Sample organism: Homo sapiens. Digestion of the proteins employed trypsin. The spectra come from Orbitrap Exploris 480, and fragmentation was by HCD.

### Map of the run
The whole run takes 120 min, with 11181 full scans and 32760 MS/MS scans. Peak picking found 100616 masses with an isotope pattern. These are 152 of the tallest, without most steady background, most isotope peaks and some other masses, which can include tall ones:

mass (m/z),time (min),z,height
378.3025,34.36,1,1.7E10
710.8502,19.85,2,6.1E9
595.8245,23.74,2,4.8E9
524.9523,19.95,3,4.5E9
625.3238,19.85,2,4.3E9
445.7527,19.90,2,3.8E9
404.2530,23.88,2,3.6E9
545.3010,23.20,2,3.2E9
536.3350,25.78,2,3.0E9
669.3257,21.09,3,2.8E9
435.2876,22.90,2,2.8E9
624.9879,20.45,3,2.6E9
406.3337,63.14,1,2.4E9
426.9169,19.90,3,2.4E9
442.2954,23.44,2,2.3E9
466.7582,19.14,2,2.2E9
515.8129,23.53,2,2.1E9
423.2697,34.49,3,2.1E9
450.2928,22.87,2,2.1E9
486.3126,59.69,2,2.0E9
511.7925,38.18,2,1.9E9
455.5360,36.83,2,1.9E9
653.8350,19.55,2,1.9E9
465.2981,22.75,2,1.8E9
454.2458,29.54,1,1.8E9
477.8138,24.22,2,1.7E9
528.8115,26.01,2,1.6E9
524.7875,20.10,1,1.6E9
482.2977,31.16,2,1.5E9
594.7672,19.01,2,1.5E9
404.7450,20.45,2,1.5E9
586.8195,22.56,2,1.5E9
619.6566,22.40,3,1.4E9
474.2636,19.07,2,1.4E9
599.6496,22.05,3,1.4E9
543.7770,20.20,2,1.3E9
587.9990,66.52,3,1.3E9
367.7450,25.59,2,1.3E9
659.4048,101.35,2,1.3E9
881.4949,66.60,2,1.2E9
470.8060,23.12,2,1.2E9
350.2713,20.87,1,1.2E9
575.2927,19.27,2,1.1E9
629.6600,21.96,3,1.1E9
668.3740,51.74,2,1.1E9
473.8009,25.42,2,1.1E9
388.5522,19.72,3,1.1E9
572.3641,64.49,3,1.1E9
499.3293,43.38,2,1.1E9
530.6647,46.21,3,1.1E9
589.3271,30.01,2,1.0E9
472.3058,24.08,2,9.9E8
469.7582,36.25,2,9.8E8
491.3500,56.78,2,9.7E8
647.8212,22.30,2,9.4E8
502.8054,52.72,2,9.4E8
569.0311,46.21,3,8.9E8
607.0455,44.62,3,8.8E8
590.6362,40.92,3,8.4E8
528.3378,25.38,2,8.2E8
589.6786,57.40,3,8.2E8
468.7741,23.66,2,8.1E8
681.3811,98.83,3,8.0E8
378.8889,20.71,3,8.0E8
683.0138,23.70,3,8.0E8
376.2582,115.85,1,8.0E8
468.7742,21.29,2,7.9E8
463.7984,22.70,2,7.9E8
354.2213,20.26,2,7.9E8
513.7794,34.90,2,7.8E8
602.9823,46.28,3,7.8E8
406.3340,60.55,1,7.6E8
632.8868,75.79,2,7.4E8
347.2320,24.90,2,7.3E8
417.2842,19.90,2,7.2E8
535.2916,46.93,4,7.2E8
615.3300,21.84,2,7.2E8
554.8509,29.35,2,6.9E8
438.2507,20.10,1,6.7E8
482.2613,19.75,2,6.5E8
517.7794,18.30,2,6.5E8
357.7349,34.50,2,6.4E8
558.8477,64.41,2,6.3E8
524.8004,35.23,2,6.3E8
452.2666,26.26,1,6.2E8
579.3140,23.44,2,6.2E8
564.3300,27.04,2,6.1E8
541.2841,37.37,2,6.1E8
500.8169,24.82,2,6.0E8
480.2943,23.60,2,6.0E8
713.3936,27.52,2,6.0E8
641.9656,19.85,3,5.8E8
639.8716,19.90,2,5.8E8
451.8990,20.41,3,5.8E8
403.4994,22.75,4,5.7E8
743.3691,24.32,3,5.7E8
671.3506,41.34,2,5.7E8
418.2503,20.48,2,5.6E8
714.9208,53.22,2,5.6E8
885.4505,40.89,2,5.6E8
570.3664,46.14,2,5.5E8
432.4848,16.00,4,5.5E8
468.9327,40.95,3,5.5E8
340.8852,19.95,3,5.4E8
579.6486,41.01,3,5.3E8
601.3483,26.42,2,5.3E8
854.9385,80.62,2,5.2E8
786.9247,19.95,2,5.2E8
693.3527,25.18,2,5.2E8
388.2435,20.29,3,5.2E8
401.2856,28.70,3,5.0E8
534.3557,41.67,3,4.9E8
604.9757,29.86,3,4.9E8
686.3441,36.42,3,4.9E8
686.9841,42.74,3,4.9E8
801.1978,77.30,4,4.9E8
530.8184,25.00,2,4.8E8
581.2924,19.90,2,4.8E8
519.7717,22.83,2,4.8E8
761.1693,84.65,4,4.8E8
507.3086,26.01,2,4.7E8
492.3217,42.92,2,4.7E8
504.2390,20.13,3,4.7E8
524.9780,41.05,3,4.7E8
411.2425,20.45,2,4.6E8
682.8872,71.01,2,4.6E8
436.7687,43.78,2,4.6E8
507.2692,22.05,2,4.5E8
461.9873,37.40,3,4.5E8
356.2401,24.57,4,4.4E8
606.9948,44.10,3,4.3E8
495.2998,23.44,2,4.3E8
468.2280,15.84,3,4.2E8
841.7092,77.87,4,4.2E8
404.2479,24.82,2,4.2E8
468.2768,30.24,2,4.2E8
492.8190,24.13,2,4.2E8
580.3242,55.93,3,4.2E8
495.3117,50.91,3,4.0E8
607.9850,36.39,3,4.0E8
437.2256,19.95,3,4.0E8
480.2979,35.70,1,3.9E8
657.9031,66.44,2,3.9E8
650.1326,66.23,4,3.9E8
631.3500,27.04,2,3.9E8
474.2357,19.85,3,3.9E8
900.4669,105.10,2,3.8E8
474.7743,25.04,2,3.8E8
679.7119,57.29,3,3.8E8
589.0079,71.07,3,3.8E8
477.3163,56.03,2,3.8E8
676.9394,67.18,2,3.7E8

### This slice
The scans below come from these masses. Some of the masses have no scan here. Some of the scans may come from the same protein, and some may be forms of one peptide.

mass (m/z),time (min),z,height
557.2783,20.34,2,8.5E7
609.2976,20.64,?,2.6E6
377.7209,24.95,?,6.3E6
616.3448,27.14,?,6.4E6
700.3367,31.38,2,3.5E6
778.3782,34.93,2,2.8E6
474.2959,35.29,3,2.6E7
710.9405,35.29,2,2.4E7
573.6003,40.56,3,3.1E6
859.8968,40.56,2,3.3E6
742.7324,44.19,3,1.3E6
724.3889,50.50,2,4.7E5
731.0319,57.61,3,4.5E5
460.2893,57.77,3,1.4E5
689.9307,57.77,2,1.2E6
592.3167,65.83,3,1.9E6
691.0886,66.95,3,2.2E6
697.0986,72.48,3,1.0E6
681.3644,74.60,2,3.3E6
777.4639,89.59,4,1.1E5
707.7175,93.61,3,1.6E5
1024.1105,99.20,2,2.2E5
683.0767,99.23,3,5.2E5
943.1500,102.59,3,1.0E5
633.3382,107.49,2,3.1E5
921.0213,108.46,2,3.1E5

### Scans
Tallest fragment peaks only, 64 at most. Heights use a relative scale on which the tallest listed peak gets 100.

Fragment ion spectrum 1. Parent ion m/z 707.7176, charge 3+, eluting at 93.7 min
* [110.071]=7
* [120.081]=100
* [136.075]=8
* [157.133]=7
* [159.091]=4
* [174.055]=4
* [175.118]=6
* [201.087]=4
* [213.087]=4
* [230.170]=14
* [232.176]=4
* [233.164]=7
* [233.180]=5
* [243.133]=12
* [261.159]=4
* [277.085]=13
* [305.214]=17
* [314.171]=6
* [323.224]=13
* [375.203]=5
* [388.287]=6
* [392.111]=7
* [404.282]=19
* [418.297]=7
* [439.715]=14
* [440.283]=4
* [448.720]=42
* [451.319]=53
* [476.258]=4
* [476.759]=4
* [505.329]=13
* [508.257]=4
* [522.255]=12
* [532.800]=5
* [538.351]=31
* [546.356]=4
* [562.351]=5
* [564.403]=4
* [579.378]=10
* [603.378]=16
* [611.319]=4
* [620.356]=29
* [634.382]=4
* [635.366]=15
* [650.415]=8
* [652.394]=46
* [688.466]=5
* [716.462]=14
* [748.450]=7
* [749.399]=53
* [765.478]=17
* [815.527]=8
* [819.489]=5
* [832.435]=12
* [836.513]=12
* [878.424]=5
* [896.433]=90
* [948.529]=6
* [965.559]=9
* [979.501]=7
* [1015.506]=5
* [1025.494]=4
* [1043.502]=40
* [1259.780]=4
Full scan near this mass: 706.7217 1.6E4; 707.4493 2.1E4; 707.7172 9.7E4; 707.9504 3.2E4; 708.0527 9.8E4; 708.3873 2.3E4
Call: [TMTpro]-VTDEM[Oxidation]FLEALNSK[TMTpro], very high
From: Unconventional myosin-Id (MYO1D, O94832)
Ion assignments:
120.081: immonium F
201.087: int(EA)
233.164: int(FL-CO)
243.133: int(LE)
261.159: int(FL)
277.085: int(EM[Oxidation])
305.214: tag ion
314.171: int(LEA)
392.111: int(DEM[Oxidation])
404.282: b1
451.319: y1
505.329: b2
538.351: y2
620.356: b3
634.382: y3-H2O
635.366: y3-NH3
652.394: y3
748.450: y4-NH3
749.399: b4
765.478: y4
819.489: y5-NH3
832.435: b5-CH4SO
836.513: y5
878.424: b5-H2O
896.433: b5
948.529: y6-NH3
965.559: y6
979.501: b6-CH4SO
1015.506: a6
1025.494: b6-H2O
1043.502: b6

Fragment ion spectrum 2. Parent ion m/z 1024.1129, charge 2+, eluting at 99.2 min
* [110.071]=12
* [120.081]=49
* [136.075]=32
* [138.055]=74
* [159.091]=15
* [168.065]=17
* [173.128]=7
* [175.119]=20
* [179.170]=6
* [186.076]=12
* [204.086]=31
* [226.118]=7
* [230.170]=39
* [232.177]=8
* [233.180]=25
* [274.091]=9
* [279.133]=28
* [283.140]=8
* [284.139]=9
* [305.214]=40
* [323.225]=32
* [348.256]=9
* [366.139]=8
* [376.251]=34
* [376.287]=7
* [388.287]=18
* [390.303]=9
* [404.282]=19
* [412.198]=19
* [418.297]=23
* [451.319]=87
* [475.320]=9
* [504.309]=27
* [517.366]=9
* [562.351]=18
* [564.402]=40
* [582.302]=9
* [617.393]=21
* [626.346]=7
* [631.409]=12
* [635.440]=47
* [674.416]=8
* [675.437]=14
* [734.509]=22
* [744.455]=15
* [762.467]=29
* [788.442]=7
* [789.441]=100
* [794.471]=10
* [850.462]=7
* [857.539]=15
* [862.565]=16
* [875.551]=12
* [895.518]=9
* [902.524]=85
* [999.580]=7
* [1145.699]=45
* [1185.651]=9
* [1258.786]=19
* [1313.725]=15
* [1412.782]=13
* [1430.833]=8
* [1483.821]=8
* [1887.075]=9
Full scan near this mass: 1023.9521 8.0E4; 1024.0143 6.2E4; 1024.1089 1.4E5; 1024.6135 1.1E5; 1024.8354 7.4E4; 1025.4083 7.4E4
Call: [TMTpro]-AQLGDLPWQVAIK[TMTpro], very high
From: Complement factor I (CFI, P05156)
Ion assignments:
159.091: immonium W
284.139: int(PW)
305.214: tag ion
348.256: a1
376.251: b1
412.198: int(PWQ)
451.319: y1
504.309: b2
564.402: y2
582.302: int(PWQVA)
617.393: b3
635.440: y3
674.416: b4
734.509: y4
789.441: b5
862.565: y5
902.524: b6
999.580: b7
1145.699: y7
1185.651: b8
1258.786: y8
1313.725: b9
1412.782: b10
1430.833: y10
1483.821: b11

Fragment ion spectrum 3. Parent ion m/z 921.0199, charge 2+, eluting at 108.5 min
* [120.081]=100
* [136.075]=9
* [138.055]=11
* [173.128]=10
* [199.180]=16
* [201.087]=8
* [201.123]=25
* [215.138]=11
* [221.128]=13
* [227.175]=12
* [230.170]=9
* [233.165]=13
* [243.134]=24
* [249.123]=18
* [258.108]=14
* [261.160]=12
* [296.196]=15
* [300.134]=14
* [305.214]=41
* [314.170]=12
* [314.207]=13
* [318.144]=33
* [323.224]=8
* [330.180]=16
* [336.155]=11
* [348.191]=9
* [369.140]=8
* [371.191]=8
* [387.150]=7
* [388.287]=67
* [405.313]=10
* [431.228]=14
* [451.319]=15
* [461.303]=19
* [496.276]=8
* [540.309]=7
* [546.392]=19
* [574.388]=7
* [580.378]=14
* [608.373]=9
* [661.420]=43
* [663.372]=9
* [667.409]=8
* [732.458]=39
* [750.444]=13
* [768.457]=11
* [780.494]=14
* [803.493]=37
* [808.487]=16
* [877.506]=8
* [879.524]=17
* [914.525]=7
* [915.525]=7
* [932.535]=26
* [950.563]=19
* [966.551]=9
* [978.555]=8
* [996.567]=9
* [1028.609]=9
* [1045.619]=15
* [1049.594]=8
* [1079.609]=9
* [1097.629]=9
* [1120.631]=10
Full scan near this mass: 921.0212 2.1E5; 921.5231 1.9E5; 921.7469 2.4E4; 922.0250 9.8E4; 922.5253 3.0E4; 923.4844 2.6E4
Call: unassigned

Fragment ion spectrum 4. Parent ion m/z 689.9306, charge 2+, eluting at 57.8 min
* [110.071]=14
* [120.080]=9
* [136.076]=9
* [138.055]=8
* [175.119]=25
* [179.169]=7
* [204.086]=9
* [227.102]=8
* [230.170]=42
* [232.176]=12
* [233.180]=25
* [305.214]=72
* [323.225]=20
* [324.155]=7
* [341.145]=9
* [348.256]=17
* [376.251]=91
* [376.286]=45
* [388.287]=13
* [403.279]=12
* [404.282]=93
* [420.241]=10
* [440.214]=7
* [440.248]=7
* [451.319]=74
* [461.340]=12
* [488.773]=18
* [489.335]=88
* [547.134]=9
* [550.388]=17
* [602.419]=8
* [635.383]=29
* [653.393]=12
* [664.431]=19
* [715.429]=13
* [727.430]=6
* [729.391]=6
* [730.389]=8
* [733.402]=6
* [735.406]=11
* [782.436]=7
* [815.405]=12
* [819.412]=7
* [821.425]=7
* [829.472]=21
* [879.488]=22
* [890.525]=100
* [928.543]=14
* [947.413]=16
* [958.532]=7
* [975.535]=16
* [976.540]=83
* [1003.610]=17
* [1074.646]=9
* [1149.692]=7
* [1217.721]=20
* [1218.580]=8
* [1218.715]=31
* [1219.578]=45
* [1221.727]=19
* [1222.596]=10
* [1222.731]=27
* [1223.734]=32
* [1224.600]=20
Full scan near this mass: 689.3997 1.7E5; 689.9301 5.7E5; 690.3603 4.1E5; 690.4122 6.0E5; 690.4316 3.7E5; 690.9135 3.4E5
Call: [TMTpro]-ALPENVK[TMTpro], high
From: Ectonucleoside triphosphate diphosphohydrolase 1 (ENTPD1, P49961) (or a close relative)
Ion assignments:
305.214: tag ion
341.145: int(PEN)
348.256: a1
376.251: b1
440.214: int(PENV)
451.319: y1
461.340: a2
489.335: b2
550.388: y2
664.431: y3
715.429: b4
829.472: b5
890.525: y5
928.543: b6
1003.610: y6

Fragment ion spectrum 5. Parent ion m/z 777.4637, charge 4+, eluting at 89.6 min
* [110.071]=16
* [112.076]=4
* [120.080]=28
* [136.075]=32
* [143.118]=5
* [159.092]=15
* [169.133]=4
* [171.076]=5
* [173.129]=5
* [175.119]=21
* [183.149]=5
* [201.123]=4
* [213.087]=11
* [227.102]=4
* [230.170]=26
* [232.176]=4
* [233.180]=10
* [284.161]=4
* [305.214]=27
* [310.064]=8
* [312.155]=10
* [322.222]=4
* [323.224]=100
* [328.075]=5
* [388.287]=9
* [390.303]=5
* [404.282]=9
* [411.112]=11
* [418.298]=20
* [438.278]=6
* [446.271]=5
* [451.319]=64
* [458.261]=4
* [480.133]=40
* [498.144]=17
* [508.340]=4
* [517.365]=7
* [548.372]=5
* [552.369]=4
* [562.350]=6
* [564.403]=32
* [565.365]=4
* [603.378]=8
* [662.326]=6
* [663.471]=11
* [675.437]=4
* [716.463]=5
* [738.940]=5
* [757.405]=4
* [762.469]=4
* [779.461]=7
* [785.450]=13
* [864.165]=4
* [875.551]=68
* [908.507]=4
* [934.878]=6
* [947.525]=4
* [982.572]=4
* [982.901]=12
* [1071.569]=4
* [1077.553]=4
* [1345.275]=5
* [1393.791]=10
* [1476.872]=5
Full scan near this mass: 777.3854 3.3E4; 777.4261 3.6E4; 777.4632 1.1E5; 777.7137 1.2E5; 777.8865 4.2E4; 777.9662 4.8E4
Call: unassigned

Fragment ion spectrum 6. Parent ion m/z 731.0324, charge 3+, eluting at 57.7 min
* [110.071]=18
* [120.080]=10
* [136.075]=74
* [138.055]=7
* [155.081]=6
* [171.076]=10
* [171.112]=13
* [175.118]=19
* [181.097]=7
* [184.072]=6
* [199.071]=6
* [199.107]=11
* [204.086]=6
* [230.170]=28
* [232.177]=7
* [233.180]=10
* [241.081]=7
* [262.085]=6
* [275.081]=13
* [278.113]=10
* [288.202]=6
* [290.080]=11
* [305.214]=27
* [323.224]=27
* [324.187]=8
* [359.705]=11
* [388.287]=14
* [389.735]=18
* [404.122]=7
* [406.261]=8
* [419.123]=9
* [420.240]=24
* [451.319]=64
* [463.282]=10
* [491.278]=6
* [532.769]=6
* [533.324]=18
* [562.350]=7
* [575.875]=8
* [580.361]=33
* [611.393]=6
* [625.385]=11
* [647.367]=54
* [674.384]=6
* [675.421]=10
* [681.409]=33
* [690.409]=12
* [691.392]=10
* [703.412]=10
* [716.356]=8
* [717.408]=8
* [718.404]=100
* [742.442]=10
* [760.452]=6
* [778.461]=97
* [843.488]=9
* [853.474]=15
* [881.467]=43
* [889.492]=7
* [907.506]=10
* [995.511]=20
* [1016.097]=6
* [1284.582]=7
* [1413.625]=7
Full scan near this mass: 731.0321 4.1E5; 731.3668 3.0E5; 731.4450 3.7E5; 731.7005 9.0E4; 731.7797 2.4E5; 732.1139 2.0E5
Call: [TMTpro]-DINAYNC[Carbamidomethyl]EEPTEK[TMTpro], very high
From: Peroxiredoxin-6 (PRDX6, P30041)
Ion assignments:
136.075: immonium Y
171.112: int(PT-CO)
181.097: int(PT-H2O)
199.107: int(PT)
262.085: int(C[Carbamidomethyl]E-CO)
275.081: int(NC[Carbamidomethyl])
278.113: int(YN)
290.080: int(C[Carbamidomethyl]E)
305.214: tag ion
389.735: y4^2+
404.122: int(NC[Carbamidomethyl]E)
419.123: int(C[Carbamidomethyl]EE)
420.240: b1
451.319: y1
533.324: b2
562.350: y2-H2O
580.361: y2
647.367: b3
681.409: y3
690.409: a4
718.404: b4
760.452: y4-H2O
778.461: y4
853.474: a5
881.467: b5
889.492: y5-H2O
907.506: y5
995.511: b6
1284.582: b8
1413.625: b9

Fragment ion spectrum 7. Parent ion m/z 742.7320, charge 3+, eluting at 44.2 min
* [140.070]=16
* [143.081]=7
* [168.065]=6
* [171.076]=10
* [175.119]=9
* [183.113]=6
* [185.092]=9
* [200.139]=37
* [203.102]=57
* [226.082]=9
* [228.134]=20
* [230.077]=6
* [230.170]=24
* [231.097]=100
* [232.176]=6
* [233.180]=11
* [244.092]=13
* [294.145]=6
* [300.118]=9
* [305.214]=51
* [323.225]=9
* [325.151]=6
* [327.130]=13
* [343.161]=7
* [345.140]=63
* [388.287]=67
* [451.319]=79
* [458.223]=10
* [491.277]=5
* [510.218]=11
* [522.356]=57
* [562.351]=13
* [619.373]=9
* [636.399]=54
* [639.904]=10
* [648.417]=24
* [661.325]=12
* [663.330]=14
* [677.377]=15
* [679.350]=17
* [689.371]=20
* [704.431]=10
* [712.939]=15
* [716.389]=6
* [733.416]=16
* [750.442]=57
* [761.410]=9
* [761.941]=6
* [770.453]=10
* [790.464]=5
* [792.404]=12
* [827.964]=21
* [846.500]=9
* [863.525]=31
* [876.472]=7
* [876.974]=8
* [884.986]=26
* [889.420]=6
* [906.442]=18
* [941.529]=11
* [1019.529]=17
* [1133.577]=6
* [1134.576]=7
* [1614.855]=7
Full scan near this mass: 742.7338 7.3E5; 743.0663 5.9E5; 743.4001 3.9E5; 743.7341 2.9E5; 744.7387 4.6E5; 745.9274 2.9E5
Call: TENLNDDEK[TMTpro]LNNAK[TMTpro], very high
From: Plastin-2 (LCP1, P13796)
Ion assignments:
200.139: int(NL-CO)
203.102: a2
226.082: int(EN-H2O)
228.134: int(NL)
230.077: int(ND)
231.097: b2
244.092: int(EN)
305.214: tag ion
327.130: b3-H2O
343.161: int(LND)
345.140: b3
451.319: y1
458.223: b4
522.356: y2
562.351: int(EK[TMTpro])
619.373: y3-NH3
636.399: y3
639.904: y6-NH3^2+
648.417: y6^2+
677.377: int(DEK[TMTpro])
704.431: y7-NH3^2+
712.939: y7^2+
733.416: y4-NH3
750.442: y4
761.941: y8-NH3^2+
770.453: y8^2+
790.464: int(DEK[TMTpro]L)
792.404: int(DDEK[TMTpro])
827.964: y9^2+
846.500: y5-NH3
863.525: y5
876.472: y10-NH3^2+
876.974: y10-NH3^2+ M+1
884.986: y10^2+
941.529: y11^2+

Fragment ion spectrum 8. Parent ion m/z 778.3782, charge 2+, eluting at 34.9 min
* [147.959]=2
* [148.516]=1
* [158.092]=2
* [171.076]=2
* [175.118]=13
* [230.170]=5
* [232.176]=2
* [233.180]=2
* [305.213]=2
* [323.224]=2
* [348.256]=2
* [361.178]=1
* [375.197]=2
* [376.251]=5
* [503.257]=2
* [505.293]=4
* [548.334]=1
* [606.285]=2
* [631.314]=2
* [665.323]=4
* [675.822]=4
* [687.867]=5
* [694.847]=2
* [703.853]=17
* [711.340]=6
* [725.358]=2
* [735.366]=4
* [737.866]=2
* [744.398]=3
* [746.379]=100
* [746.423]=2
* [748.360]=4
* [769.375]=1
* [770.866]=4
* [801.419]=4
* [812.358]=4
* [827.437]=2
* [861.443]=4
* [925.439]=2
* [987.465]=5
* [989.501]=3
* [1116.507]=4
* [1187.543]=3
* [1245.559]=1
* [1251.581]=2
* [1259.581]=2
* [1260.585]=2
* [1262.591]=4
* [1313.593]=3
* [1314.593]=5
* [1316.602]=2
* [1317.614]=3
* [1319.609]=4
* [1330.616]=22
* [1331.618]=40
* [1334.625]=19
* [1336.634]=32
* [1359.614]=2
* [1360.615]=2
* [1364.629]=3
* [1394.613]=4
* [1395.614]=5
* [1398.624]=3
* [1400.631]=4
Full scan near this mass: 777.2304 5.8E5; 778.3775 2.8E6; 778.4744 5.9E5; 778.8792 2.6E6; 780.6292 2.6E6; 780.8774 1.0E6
Call: [TMTpro]-AEC[Carbamidomethyl]M[Oxidation]LQQAER, high
From: Plastin-2 (LCP1, P13796)
Ion assignments:
158.092: y1-NH3
175.118: y1
305.213: tag ion
348.256: a1
375.197: y3
376.251: b1
503.257: y4
505.293: b2
631.314: y5
665.323: b3
744.398: y6
746.379: prec-CH4SO^2+
748.360: b4-CH4SO
769.375: prec-H2O^2+
812.358: b4
827.437: y7-CH4SO
861.443: b5-CH4SO
925.439: b5
987.465: y8-CH4SO
989.501: b6-CH4SO
1116.507: y9-CH4SO

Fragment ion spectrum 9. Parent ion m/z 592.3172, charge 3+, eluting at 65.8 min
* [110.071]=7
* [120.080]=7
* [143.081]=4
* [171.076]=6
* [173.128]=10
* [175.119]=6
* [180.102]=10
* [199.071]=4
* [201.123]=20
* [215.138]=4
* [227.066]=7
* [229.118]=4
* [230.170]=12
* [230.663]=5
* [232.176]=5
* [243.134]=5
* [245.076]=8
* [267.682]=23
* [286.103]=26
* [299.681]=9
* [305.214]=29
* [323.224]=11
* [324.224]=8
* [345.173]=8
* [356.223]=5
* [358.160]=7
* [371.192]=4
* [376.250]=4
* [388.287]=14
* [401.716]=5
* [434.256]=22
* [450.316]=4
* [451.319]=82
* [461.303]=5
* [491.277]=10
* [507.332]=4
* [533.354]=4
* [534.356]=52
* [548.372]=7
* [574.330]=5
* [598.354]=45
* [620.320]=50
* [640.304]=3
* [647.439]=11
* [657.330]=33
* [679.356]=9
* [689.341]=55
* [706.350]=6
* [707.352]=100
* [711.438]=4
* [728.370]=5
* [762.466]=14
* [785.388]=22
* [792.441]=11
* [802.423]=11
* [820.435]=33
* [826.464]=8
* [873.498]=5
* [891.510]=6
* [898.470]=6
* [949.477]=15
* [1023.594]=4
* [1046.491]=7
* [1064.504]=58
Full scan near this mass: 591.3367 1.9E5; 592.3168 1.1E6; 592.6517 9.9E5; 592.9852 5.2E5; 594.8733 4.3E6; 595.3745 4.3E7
Call: [TMTpro]-EGESLEDLM[Oxidation]K[TMTpro], very high
From: Plastin-2 (LCP1, P13796)
Ion assignments:
173.128: int(SL-CO)
201.123: int(SL)
215.138: int(LE-CO)
227.066: int(ED-H2O)
229.118: int(DL)
243.134: int(LE)
245.076: int(ED)
267.682: y2-CH4SO^2+
299.681: y2^2+
305.214: tag ion
324.224: y3-CH4SO^2+
356.223: y3^2+
358.160: int(LED)
434.256: b1
451.319: y1
491.277: b2
534.356: y2-CH4SO
598.354: y2
620.320: b3
647.439: y3-CH4SO
679.356: a4
689.341: b4-H2O
707.352: b4
711.438: y3
762.466: y4-CH4SO
792.441: a5
802.423: b5-H2O
820.435: b5
826.464: y4
891.510: y5-CH4SO
949.477: b6
1046.491: b7-H2O
1064.504: b7

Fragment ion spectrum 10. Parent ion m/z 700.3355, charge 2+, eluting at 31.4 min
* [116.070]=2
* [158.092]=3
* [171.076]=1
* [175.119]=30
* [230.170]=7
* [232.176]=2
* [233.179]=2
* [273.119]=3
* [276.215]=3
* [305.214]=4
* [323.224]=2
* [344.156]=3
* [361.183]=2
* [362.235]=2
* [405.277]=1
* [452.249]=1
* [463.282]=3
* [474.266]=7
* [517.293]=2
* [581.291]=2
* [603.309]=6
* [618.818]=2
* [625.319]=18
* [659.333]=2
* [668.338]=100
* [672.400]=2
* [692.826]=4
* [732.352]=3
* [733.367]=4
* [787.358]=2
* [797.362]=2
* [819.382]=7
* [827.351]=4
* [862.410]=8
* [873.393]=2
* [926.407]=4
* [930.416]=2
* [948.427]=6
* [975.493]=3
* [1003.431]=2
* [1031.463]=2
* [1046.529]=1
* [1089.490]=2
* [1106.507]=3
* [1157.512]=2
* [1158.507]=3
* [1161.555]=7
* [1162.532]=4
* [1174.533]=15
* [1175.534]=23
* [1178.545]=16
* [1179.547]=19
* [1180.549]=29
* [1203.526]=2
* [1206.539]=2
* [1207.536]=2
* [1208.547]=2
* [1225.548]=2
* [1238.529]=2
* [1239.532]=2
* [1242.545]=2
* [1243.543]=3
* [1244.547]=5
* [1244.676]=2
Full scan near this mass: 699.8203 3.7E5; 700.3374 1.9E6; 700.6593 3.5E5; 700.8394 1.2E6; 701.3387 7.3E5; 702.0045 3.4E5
Call: [TMTpro]-M[Oxidation]ESEELADR, very high
From: Ectonucleoside triphosphate diphosphohydrolase 1 (ENTPD1, P49961)
Ion assignments:
158.092: y1-NH3
175.119: y1
273.119: y2-NH3
305.214: tag ion
344.156: y3-NH3
361.183: y3
452.249: b1
474.266: y4
517.293: b2-CH4SO
581.291: b2
603.309: y5
668.338: prec-CH4SO^2+
732.352: y6
733.367: b4-CH4SO
797.362: b4
819.382: y7
862.410: b5-CH4SO
926.407: b5
930.416: y8-H2O
948.427: y8
975.493: b6-CH4SO
1046.529: b7-CH4SO
1161.555: b8-CH4SO
1207.536: b8-H2O
1208.547: b8-H2O M+1
1225.548: b8

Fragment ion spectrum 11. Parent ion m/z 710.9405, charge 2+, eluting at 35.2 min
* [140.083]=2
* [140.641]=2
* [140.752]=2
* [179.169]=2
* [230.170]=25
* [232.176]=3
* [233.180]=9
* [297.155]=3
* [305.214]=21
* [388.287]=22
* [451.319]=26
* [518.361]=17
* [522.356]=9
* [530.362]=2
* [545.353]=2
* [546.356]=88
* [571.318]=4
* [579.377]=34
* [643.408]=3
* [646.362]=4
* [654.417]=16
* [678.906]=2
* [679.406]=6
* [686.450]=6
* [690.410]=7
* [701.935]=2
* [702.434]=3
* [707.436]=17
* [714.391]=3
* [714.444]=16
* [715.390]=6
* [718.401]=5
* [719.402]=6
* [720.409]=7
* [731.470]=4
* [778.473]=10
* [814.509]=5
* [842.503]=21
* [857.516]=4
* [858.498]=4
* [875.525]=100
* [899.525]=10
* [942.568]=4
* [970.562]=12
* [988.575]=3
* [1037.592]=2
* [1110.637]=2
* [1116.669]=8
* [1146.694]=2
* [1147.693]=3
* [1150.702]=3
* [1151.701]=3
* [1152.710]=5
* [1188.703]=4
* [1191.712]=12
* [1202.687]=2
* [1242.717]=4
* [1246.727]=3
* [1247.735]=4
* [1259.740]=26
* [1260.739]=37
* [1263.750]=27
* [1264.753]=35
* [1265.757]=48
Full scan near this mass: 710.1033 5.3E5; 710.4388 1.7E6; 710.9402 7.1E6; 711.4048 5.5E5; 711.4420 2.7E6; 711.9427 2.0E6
Call: [Acetyl]-AK[TMTpro]PAQGAK[TMTpro], very high
From: Annexin A6 (ANXA6, P08133)
Ion assignments:
297.155: int(PAQ)
305.214: tag ion
451.319: y1
518.361: a2
522.356: y2
530.362: int(K[TMTpro]P)
546.356: b2
579.377: y3
643.408: b3
654.417: y7^2+
686.450: a4
690.410: y4-NH3
701.935: prec-H2O^2+
702.434: prec-H2O^2+ M+1
707.436: y4
714.444: b4
778.473: y5
814.509: a5
842.503: b5
858.498: y6-NH3
875.525: y6
899.525: b6
942.568: a7
970.562: b7

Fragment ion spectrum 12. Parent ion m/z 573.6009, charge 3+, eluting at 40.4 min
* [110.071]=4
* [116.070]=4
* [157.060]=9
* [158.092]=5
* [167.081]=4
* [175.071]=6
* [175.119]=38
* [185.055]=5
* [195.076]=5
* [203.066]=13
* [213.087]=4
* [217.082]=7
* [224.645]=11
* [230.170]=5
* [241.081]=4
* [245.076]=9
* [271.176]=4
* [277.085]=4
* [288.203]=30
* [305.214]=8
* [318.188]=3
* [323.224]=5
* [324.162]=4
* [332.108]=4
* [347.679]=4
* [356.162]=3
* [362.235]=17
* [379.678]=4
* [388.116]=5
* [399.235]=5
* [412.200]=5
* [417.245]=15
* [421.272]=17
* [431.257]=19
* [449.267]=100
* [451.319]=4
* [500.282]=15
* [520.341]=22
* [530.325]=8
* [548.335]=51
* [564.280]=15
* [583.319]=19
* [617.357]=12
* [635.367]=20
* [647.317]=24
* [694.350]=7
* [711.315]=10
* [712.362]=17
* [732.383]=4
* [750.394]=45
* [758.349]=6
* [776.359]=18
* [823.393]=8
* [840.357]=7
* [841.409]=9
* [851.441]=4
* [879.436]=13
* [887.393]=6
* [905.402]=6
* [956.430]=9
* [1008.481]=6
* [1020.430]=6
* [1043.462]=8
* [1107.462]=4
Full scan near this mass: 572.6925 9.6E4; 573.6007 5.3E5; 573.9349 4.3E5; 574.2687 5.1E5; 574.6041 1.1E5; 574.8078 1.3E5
Call: [TMTpro]-GSVSDEEM[Oxidation]M[Oxidation]ELR, very high
From: Plastin-2 (LCP1, P13796)
Ion assignments:
158.092: y1-NH3
175.071: int(SD-CO)
175.119: y1
185.055: int(SD-H2O)
203.066: int(SD)
217.082: int(DE-CO)
245.076: int(DE)
271.176: y2-NH3
277.085: int(EM[Oxidation])
288.203: y2
305.214: tag ion
324.162: y5-CH4SO^2+
332.108: int(SDE)
356.162: y5^2+
362.235: b1
399.235: y3-H2O
417.245: y3
421.272: a2
431.257: b2-H2O
449.267: b2
500.282: y4-CH4SO
520.341: a3
530.325: b3-H2O
548.335: b3
564.280: y4
617.357: b4-H2O
635.367: b4
647.317: y5-CH4SO
711.315: y5
732.383: b5-H2O
750.394: b5
776.359: y6-CH4SO
840.357: y6
851.441: a6
879.436: b6
905.402: y7-CH4SO
1008.481: b7
1020.430: y8-CH4SO
1107.462: y9-CH4SO

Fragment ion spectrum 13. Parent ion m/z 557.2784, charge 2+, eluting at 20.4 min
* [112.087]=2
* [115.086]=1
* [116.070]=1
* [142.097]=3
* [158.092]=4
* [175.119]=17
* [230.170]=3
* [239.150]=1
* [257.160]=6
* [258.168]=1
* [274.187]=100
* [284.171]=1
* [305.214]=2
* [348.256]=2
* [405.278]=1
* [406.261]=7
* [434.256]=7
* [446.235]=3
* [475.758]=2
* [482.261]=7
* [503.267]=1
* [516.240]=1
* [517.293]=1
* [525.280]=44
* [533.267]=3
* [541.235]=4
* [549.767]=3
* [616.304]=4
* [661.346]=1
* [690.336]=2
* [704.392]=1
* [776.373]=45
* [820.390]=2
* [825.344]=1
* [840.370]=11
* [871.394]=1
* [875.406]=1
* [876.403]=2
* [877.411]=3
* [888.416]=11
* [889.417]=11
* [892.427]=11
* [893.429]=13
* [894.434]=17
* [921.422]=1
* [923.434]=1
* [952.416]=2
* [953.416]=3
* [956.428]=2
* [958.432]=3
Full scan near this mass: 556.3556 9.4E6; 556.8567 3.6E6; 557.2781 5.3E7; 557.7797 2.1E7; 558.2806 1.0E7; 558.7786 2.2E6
Call: [TMTpro]-EM[Oxidation]SGDVR, very high
From: Annexin A6 (ANXA6, P08133)
Ion assignments:
112.087: immonium R-NH3
158.092: y1-NH3
175.119: y1
257.160: y2-NH3
274.187: y2
305.214: tag ion
406.261: a1
434.256: b1
446.235: y4
516.240: y5-NH3
517.293: b2-CH4SO
525.280: prec-CH4SO^2+
533.267: y5
616.304: y6-CH4SO
661.346: b4-CH4SO
776.373: b5-CH4SO
840.370: b5
921.422: b6-H2O

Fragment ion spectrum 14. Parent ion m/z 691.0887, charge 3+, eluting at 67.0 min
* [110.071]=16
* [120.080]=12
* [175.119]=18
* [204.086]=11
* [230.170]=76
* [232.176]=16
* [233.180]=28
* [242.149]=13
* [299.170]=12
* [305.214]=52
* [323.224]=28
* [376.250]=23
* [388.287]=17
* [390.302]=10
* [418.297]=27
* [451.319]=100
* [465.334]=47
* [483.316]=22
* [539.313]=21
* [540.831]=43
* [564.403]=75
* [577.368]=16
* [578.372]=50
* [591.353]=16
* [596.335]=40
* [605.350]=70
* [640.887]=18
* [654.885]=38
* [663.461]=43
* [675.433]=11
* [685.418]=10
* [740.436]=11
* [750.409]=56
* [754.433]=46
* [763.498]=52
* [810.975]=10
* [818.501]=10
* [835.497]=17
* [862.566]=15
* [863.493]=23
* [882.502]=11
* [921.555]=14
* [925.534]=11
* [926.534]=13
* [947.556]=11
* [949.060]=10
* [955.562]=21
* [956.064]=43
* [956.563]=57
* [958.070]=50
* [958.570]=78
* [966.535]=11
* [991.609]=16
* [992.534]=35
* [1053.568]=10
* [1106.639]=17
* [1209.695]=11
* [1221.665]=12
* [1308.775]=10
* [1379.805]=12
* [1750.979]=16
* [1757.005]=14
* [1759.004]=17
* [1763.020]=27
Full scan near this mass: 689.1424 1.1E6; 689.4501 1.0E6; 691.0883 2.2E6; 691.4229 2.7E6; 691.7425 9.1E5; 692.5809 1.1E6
Call: [TMTpro]-LK[TMTpro]DDEVAQLK[TMTpro], very high
From: L-lactate dehydrogenase B chain (LDHB, P07195)
Ion assignments:
299.170: int(VAQ)
305.214: tag ion
390.302: a1
418.297: b1
451.319: y1
483.316: b3^2+
540.831: b4^2+
564.403: y2
605.350: b5^2+
654.885: b6^2+
675.433: y3-NH3
685.418: prec-NH3^3+
754.433: b8^2+
763.498: y4
810.975: b9^2+
862.566: y5
991.609: y6
1106.639: y7
1209.695: b5
1221.665: y8
1379.805: b7

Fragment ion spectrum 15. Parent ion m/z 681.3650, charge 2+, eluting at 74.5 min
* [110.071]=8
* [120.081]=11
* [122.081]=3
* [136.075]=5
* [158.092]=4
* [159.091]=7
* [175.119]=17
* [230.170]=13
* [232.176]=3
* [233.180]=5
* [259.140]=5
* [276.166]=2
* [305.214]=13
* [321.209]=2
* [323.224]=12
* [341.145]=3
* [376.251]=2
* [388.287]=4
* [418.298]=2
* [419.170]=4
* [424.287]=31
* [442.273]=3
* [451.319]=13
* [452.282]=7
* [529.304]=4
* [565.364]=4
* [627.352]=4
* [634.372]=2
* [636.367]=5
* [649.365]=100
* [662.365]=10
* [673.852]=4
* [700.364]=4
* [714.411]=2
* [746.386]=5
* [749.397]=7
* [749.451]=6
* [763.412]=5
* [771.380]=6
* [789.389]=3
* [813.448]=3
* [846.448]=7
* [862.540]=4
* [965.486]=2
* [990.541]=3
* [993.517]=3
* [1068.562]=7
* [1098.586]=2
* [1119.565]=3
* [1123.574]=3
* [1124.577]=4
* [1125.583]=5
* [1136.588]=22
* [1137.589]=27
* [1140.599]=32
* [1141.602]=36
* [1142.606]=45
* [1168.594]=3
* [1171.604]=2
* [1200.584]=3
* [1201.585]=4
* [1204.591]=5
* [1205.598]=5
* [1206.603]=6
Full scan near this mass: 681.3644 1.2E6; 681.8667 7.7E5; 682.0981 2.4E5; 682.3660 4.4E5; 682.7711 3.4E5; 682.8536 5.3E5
Call: [TMTpro]-FM[Oxidation]TILC[Carbamidomethyl]TR, very high
From: Annexin A6 (ANXA6, P08133)
Ion assignments:
120.081: immonium F
158.092: y1-NH3
175.119: y1
259.140: y2-NH3
276.166: y2
305.214: tag ion
419.170: y3-NH3
424.287: a1
452.282: b1
636.367: b3-CH4SO
649.365: prec-CH4SO^2+
662.365: y5
700.364: b3
746.386: y6-NH3
749.451: b4-CH4SO
763.412: y6
813.448: b4
846.448: y7-CH4SO
862.540: b5-CH4SO
1068.562: b6-H2O

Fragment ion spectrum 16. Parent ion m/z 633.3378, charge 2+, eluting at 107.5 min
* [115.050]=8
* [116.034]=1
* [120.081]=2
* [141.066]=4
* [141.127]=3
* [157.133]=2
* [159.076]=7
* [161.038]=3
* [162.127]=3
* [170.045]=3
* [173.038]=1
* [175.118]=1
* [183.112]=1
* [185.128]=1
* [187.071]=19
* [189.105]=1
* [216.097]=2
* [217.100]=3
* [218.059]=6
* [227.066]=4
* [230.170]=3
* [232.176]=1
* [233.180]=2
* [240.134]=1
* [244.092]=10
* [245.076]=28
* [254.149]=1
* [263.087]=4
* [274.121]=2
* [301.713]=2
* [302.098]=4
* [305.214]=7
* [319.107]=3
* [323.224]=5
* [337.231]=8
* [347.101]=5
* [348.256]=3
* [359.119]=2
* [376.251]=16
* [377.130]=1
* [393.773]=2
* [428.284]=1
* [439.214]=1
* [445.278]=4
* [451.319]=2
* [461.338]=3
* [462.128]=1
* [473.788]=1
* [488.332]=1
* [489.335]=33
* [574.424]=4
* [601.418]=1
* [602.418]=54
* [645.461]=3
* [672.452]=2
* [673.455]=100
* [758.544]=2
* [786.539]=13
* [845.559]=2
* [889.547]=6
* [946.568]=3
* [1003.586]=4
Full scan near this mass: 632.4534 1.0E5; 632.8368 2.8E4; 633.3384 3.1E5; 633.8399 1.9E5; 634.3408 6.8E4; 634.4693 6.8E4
Call: [TMTpro]-ALLALCGGED, very high
From: Annexin A6 (ANXA6, P08133)
Ion assignments:
115.050: int(GG)
116.034: y1-H2O
157.133: int(LA-CO)
159.076: int(GE-CO)
161.038: int(CG)
185.128: int(LA)
187.071: int(GE)
189.105: int(LC-CO)
217.100: int(LC)
218.059: int(CGG)
244.092: int(GGE)
245.076: y2-H2O
263.087: y2
274.121: int(LCG)
302.098: y3-H2O
305.214: tag ion
347.101: int(CGGE)
348.256: a1
359.119: y4-H2O
376.251: b1
377.130: y4
461.338: a2
462.128: y5-H2O
489.335: b2
574.424: a3
602.418: b3
645.461: a4
673.455: b4
758.544: a5
786.539: b5
889.547: b6
946.568: b7
1003.586: b8

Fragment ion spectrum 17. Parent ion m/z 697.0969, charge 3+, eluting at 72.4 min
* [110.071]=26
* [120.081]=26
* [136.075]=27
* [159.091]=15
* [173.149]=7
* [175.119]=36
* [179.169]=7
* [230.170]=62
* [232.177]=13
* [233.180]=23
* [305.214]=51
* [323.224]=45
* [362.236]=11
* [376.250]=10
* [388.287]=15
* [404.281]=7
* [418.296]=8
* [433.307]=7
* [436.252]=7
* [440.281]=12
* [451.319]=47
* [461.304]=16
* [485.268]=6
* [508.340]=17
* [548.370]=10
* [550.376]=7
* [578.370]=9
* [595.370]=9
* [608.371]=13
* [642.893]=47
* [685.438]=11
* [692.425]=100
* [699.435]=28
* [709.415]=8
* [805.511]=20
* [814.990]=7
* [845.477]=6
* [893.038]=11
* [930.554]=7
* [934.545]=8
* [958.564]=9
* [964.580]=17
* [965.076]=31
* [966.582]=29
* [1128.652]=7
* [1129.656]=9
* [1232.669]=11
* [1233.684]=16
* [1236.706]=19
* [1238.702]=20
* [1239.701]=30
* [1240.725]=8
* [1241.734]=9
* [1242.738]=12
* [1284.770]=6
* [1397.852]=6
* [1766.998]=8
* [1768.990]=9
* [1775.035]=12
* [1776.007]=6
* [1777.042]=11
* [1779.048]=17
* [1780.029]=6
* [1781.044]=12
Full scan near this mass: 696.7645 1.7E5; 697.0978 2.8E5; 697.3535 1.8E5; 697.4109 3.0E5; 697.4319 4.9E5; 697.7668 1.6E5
Call: [TMTpro]-GVFTK[TMTpro]E[Methyl]LPSGK[TMTpro], high
From: Peroxiredoxin-6 (PRDX6, P30041)
Ion assignments:
120.081: immonium F
305.214: tag ion
362.236: b1
433.307: a2
451.319: y1
461.304: b2
508.340: y2
595.370: y3
608.371: b3
642.893: b6^2+
692.425: y4
699.435: b7^2+
709.415: b4
805.511: y5
814.990: y9^2+
930.554: y6-H2O
1284.770: b6
1397.852: b7

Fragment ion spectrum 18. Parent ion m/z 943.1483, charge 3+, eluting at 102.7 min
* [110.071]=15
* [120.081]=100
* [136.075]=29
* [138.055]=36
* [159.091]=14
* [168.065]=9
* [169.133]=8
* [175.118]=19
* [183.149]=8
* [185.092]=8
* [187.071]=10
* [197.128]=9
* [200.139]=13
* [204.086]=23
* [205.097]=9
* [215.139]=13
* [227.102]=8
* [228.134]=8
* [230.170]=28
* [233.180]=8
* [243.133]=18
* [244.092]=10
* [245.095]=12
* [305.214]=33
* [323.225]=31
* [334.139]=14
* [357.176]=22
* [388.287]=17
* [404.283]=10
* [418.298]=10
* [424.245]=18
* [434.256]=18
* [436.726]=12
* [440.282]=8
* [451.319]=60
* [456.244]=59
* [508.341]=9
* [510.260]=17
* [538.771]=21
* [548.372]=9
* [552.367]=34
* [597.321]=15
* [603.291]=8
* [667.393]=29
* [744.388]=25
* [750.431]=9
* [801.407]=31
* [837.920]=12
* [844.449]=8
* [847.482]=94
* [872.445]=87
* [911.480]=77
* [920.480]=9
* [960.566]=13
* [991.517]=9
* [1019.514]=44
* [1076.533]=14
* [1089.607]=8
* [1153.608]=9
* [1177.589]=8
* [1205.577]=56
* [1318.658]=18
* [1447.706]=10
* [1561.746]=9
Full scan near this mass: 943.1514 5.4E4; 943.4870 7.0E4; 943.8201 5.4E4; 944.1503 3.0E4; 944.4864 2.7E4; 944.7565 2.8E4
Call: [TMTpro]-EYFGAFGEIENIELPM[Oxidation]DTK[TMTpro], very high
From: Heterogeneous nuclear ribonucleoprotein D-like (HNRNPDL, O14979)
Ion assignments:
120.081: immonium F
136.075: immonium Y
187.071: int(GE)
200.139: int(NI-CO)
205.097: int(FG)
215.139: int(EI-CO)
228.134: int(NI)
243.133: int(EI)
244.092: int(EN)
245.095: int(PM[Oxidation])
305.214: tag ion
334.139: int(FGE)
357.176: int(IEN)
424.245: y5-CH4SO^2+
434.256: b1
451.319: y1
456.244: y5^2+
552.367: y2
597.321: b2
667.393: y3
744.388: b3
750.431: y4-CH4SO
801.407: b4
844.449: a5
847.482: y5-CH4SO
872.445: b5
911.480: y5
960.566: y6-CH4SO
991.517: a6
1019.514: b6
1076.533: b7
1089.607: y7-CH4SO
1153.608: y7
1177.589: a8
1205.577: b8
1318.658: b9
1447.706: b10
1561.746: b11

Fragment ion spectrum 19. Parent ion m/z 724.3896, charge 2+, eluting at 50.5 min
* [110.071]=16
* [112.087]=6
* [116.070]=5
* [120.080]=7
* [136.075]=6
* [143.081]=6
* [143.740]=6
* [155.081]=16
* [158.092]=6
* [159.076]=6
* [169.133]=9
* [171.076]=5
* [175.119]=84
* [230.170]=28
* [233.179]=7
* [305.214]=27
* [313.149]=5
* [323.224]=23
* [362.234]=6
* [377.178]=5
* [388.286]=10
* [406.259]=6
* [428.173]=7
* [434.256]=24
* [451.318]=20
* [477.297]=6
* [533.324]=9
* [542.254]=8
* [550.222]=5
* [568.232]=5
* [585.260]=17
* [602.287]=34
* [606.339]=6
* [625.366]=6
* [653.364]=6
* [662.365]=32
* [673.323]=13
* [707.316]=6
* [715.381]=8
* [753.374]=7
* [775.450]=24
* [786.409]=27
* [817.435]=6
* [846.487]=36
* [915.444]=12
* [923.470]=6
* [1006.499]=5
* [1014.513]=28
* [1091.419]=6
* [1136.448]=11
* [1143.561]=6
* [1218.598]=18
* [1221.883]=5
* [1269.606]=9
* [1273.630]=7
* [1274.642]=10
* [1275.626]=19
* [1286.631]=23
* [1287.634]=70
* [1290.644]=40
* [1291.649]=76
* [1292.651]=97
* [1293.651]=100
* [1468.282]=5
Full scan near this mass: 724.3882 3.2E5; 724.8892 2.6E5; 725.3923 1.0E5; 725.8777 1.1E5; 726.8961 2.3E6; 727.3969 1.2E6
Call: [TMTpro]-EVELAPGASDR, very high
From: Protein-glutamine gamma-glutamyltransferase K (TGM1, P22735)
Ion assignments:
112.087: immonium R-NH3
158.092: y1-NH3
175.119: y1
305.214: tag ion
313.149: int(PGAS)
377.178: y3
406.259: a1
428.173: int(PGASD)
434.256: b1
533.324: b2
585.260: y6-NH3
602.287: y6
662.365: b3
673.323: y7
715.381: prec-H2O^2+
775.450: b4
786.409: y8
846.487: b5
915.444: y9
1014.513: y10

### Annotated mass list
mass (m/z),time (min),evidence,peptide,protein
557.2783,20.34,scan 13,[TMTpro]-EM[Oxidation]SGDVR,ANXA6
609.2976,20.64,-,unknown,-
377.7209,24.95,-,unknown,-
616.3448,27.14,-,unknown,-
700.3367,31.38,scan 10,[TMTpro]-M[Oxidation]ESEELADR,ENTPD1
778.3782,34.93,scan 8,[TMTpro]-AEC[Carbamidomethyl]M[Oxidation]LQQAER,LCP1
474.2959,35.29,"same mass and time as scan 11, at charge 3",[Acetyl]-AK[TMTpro]PAQGAK[TMTpro],ANXA6
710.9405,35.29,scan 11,[Acetyl]-AK[TMTpro]PAQGAK[TMTpro],ANXA6
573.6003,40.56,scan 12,[TMTpro]-GSVSDEEM[Oxidation]M[Oxidation]ELR,LCP1
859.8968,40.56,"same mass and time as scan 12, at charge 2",[TMTpro]-GSVSDEEM[Oxidation]M[Oxidation]ELR,LCP1
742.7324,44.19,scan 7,TENLNDDEK[TMTpro]LNNAK[TMTpro],LCP1
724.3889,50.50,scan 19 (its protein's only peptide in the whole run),[TMTpro]-EVELAPGASDR,TGM1 (rests on one peptide)
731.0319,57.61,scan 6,[TMTpro]-DINAYNC[Carbamidomethyl]EEPTEK[TMTpro],PRDX6
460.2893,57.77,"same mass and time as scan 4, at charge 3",[TMTpro]-ALPENVK[TMTpro],ENTPD1 (or a close relative)
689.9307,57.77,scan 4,[TMTpro]-ALPENVK[TMTpro],ENTPD1 (or a close relative)
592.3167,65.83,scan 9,[TMTpro]-EGESLEDLM[Oxidation]K[TMTpro],LCP1
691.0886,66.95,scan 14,[TMTpro]-LK[TMTpro]DDEVAQLK[TMTpro],LDHB
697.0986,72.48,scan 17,[TMTpro]-GVFTK[TMTpro]E[Methyl]LPSGK[TMTpro],PRDX6
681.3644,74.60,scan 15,[TMTpro]-FM[Oxidation]TILC[Carbamidomethyl]TR,ANXA6
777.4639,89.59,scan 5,unknown,-
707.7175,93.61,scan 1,[TMTpro]-VTDEM[Oxidation]FLEALNSK[TMTpro],MYO1D
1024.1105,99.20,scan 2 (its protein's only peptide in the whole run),[TMTpro]-AQLGDLPWQVAIK[TMTpro],CFI (rests on one peptide)
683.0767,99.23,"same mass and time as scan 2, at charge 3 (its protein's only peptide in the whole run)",[TMTpro]-AQLGDLPWQVAIK[TMTpro],CFI (rests on one peptide)
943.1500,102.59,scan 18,[TMTpro]-EYFGAFGEIENIELPM[Oxidation]DTK[TMTpro],HNRNPDL
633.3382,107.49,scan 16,[TMTpro]-ALLALCGGED,ANXA6
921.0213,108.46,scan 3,unknown,-

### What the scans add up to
- Scans 4 and 10: 2 peptides of Ectonucleoside triphosphate diphosphohydrolase 1 (ENTPD1, P49961). These scans cover residues 42-48 and 139-147 of its 510 residues. 1 of the peptides could also come from a close relative.
- Scans 6 and 17: 2 peptides of Peroxiredoxin-6 (PRDX6, P30041). These scans cover residues 85-97 and 205-215 of its 224 residues.
- Scans 7, 8, 9 and 12: 4 peptides of Plastin-2 (LCP1, P13796). These scans cover residues 4-15, 254-263, 334-343 and 571-584 of its 627 residues.
- Scans 11, 13, 15 and 16: 4 peptides of Annexin A6 (ANXA6, P08133). These scans cover residues 2-9, 547-554, 581-587 and 664-673 of its 673 residues.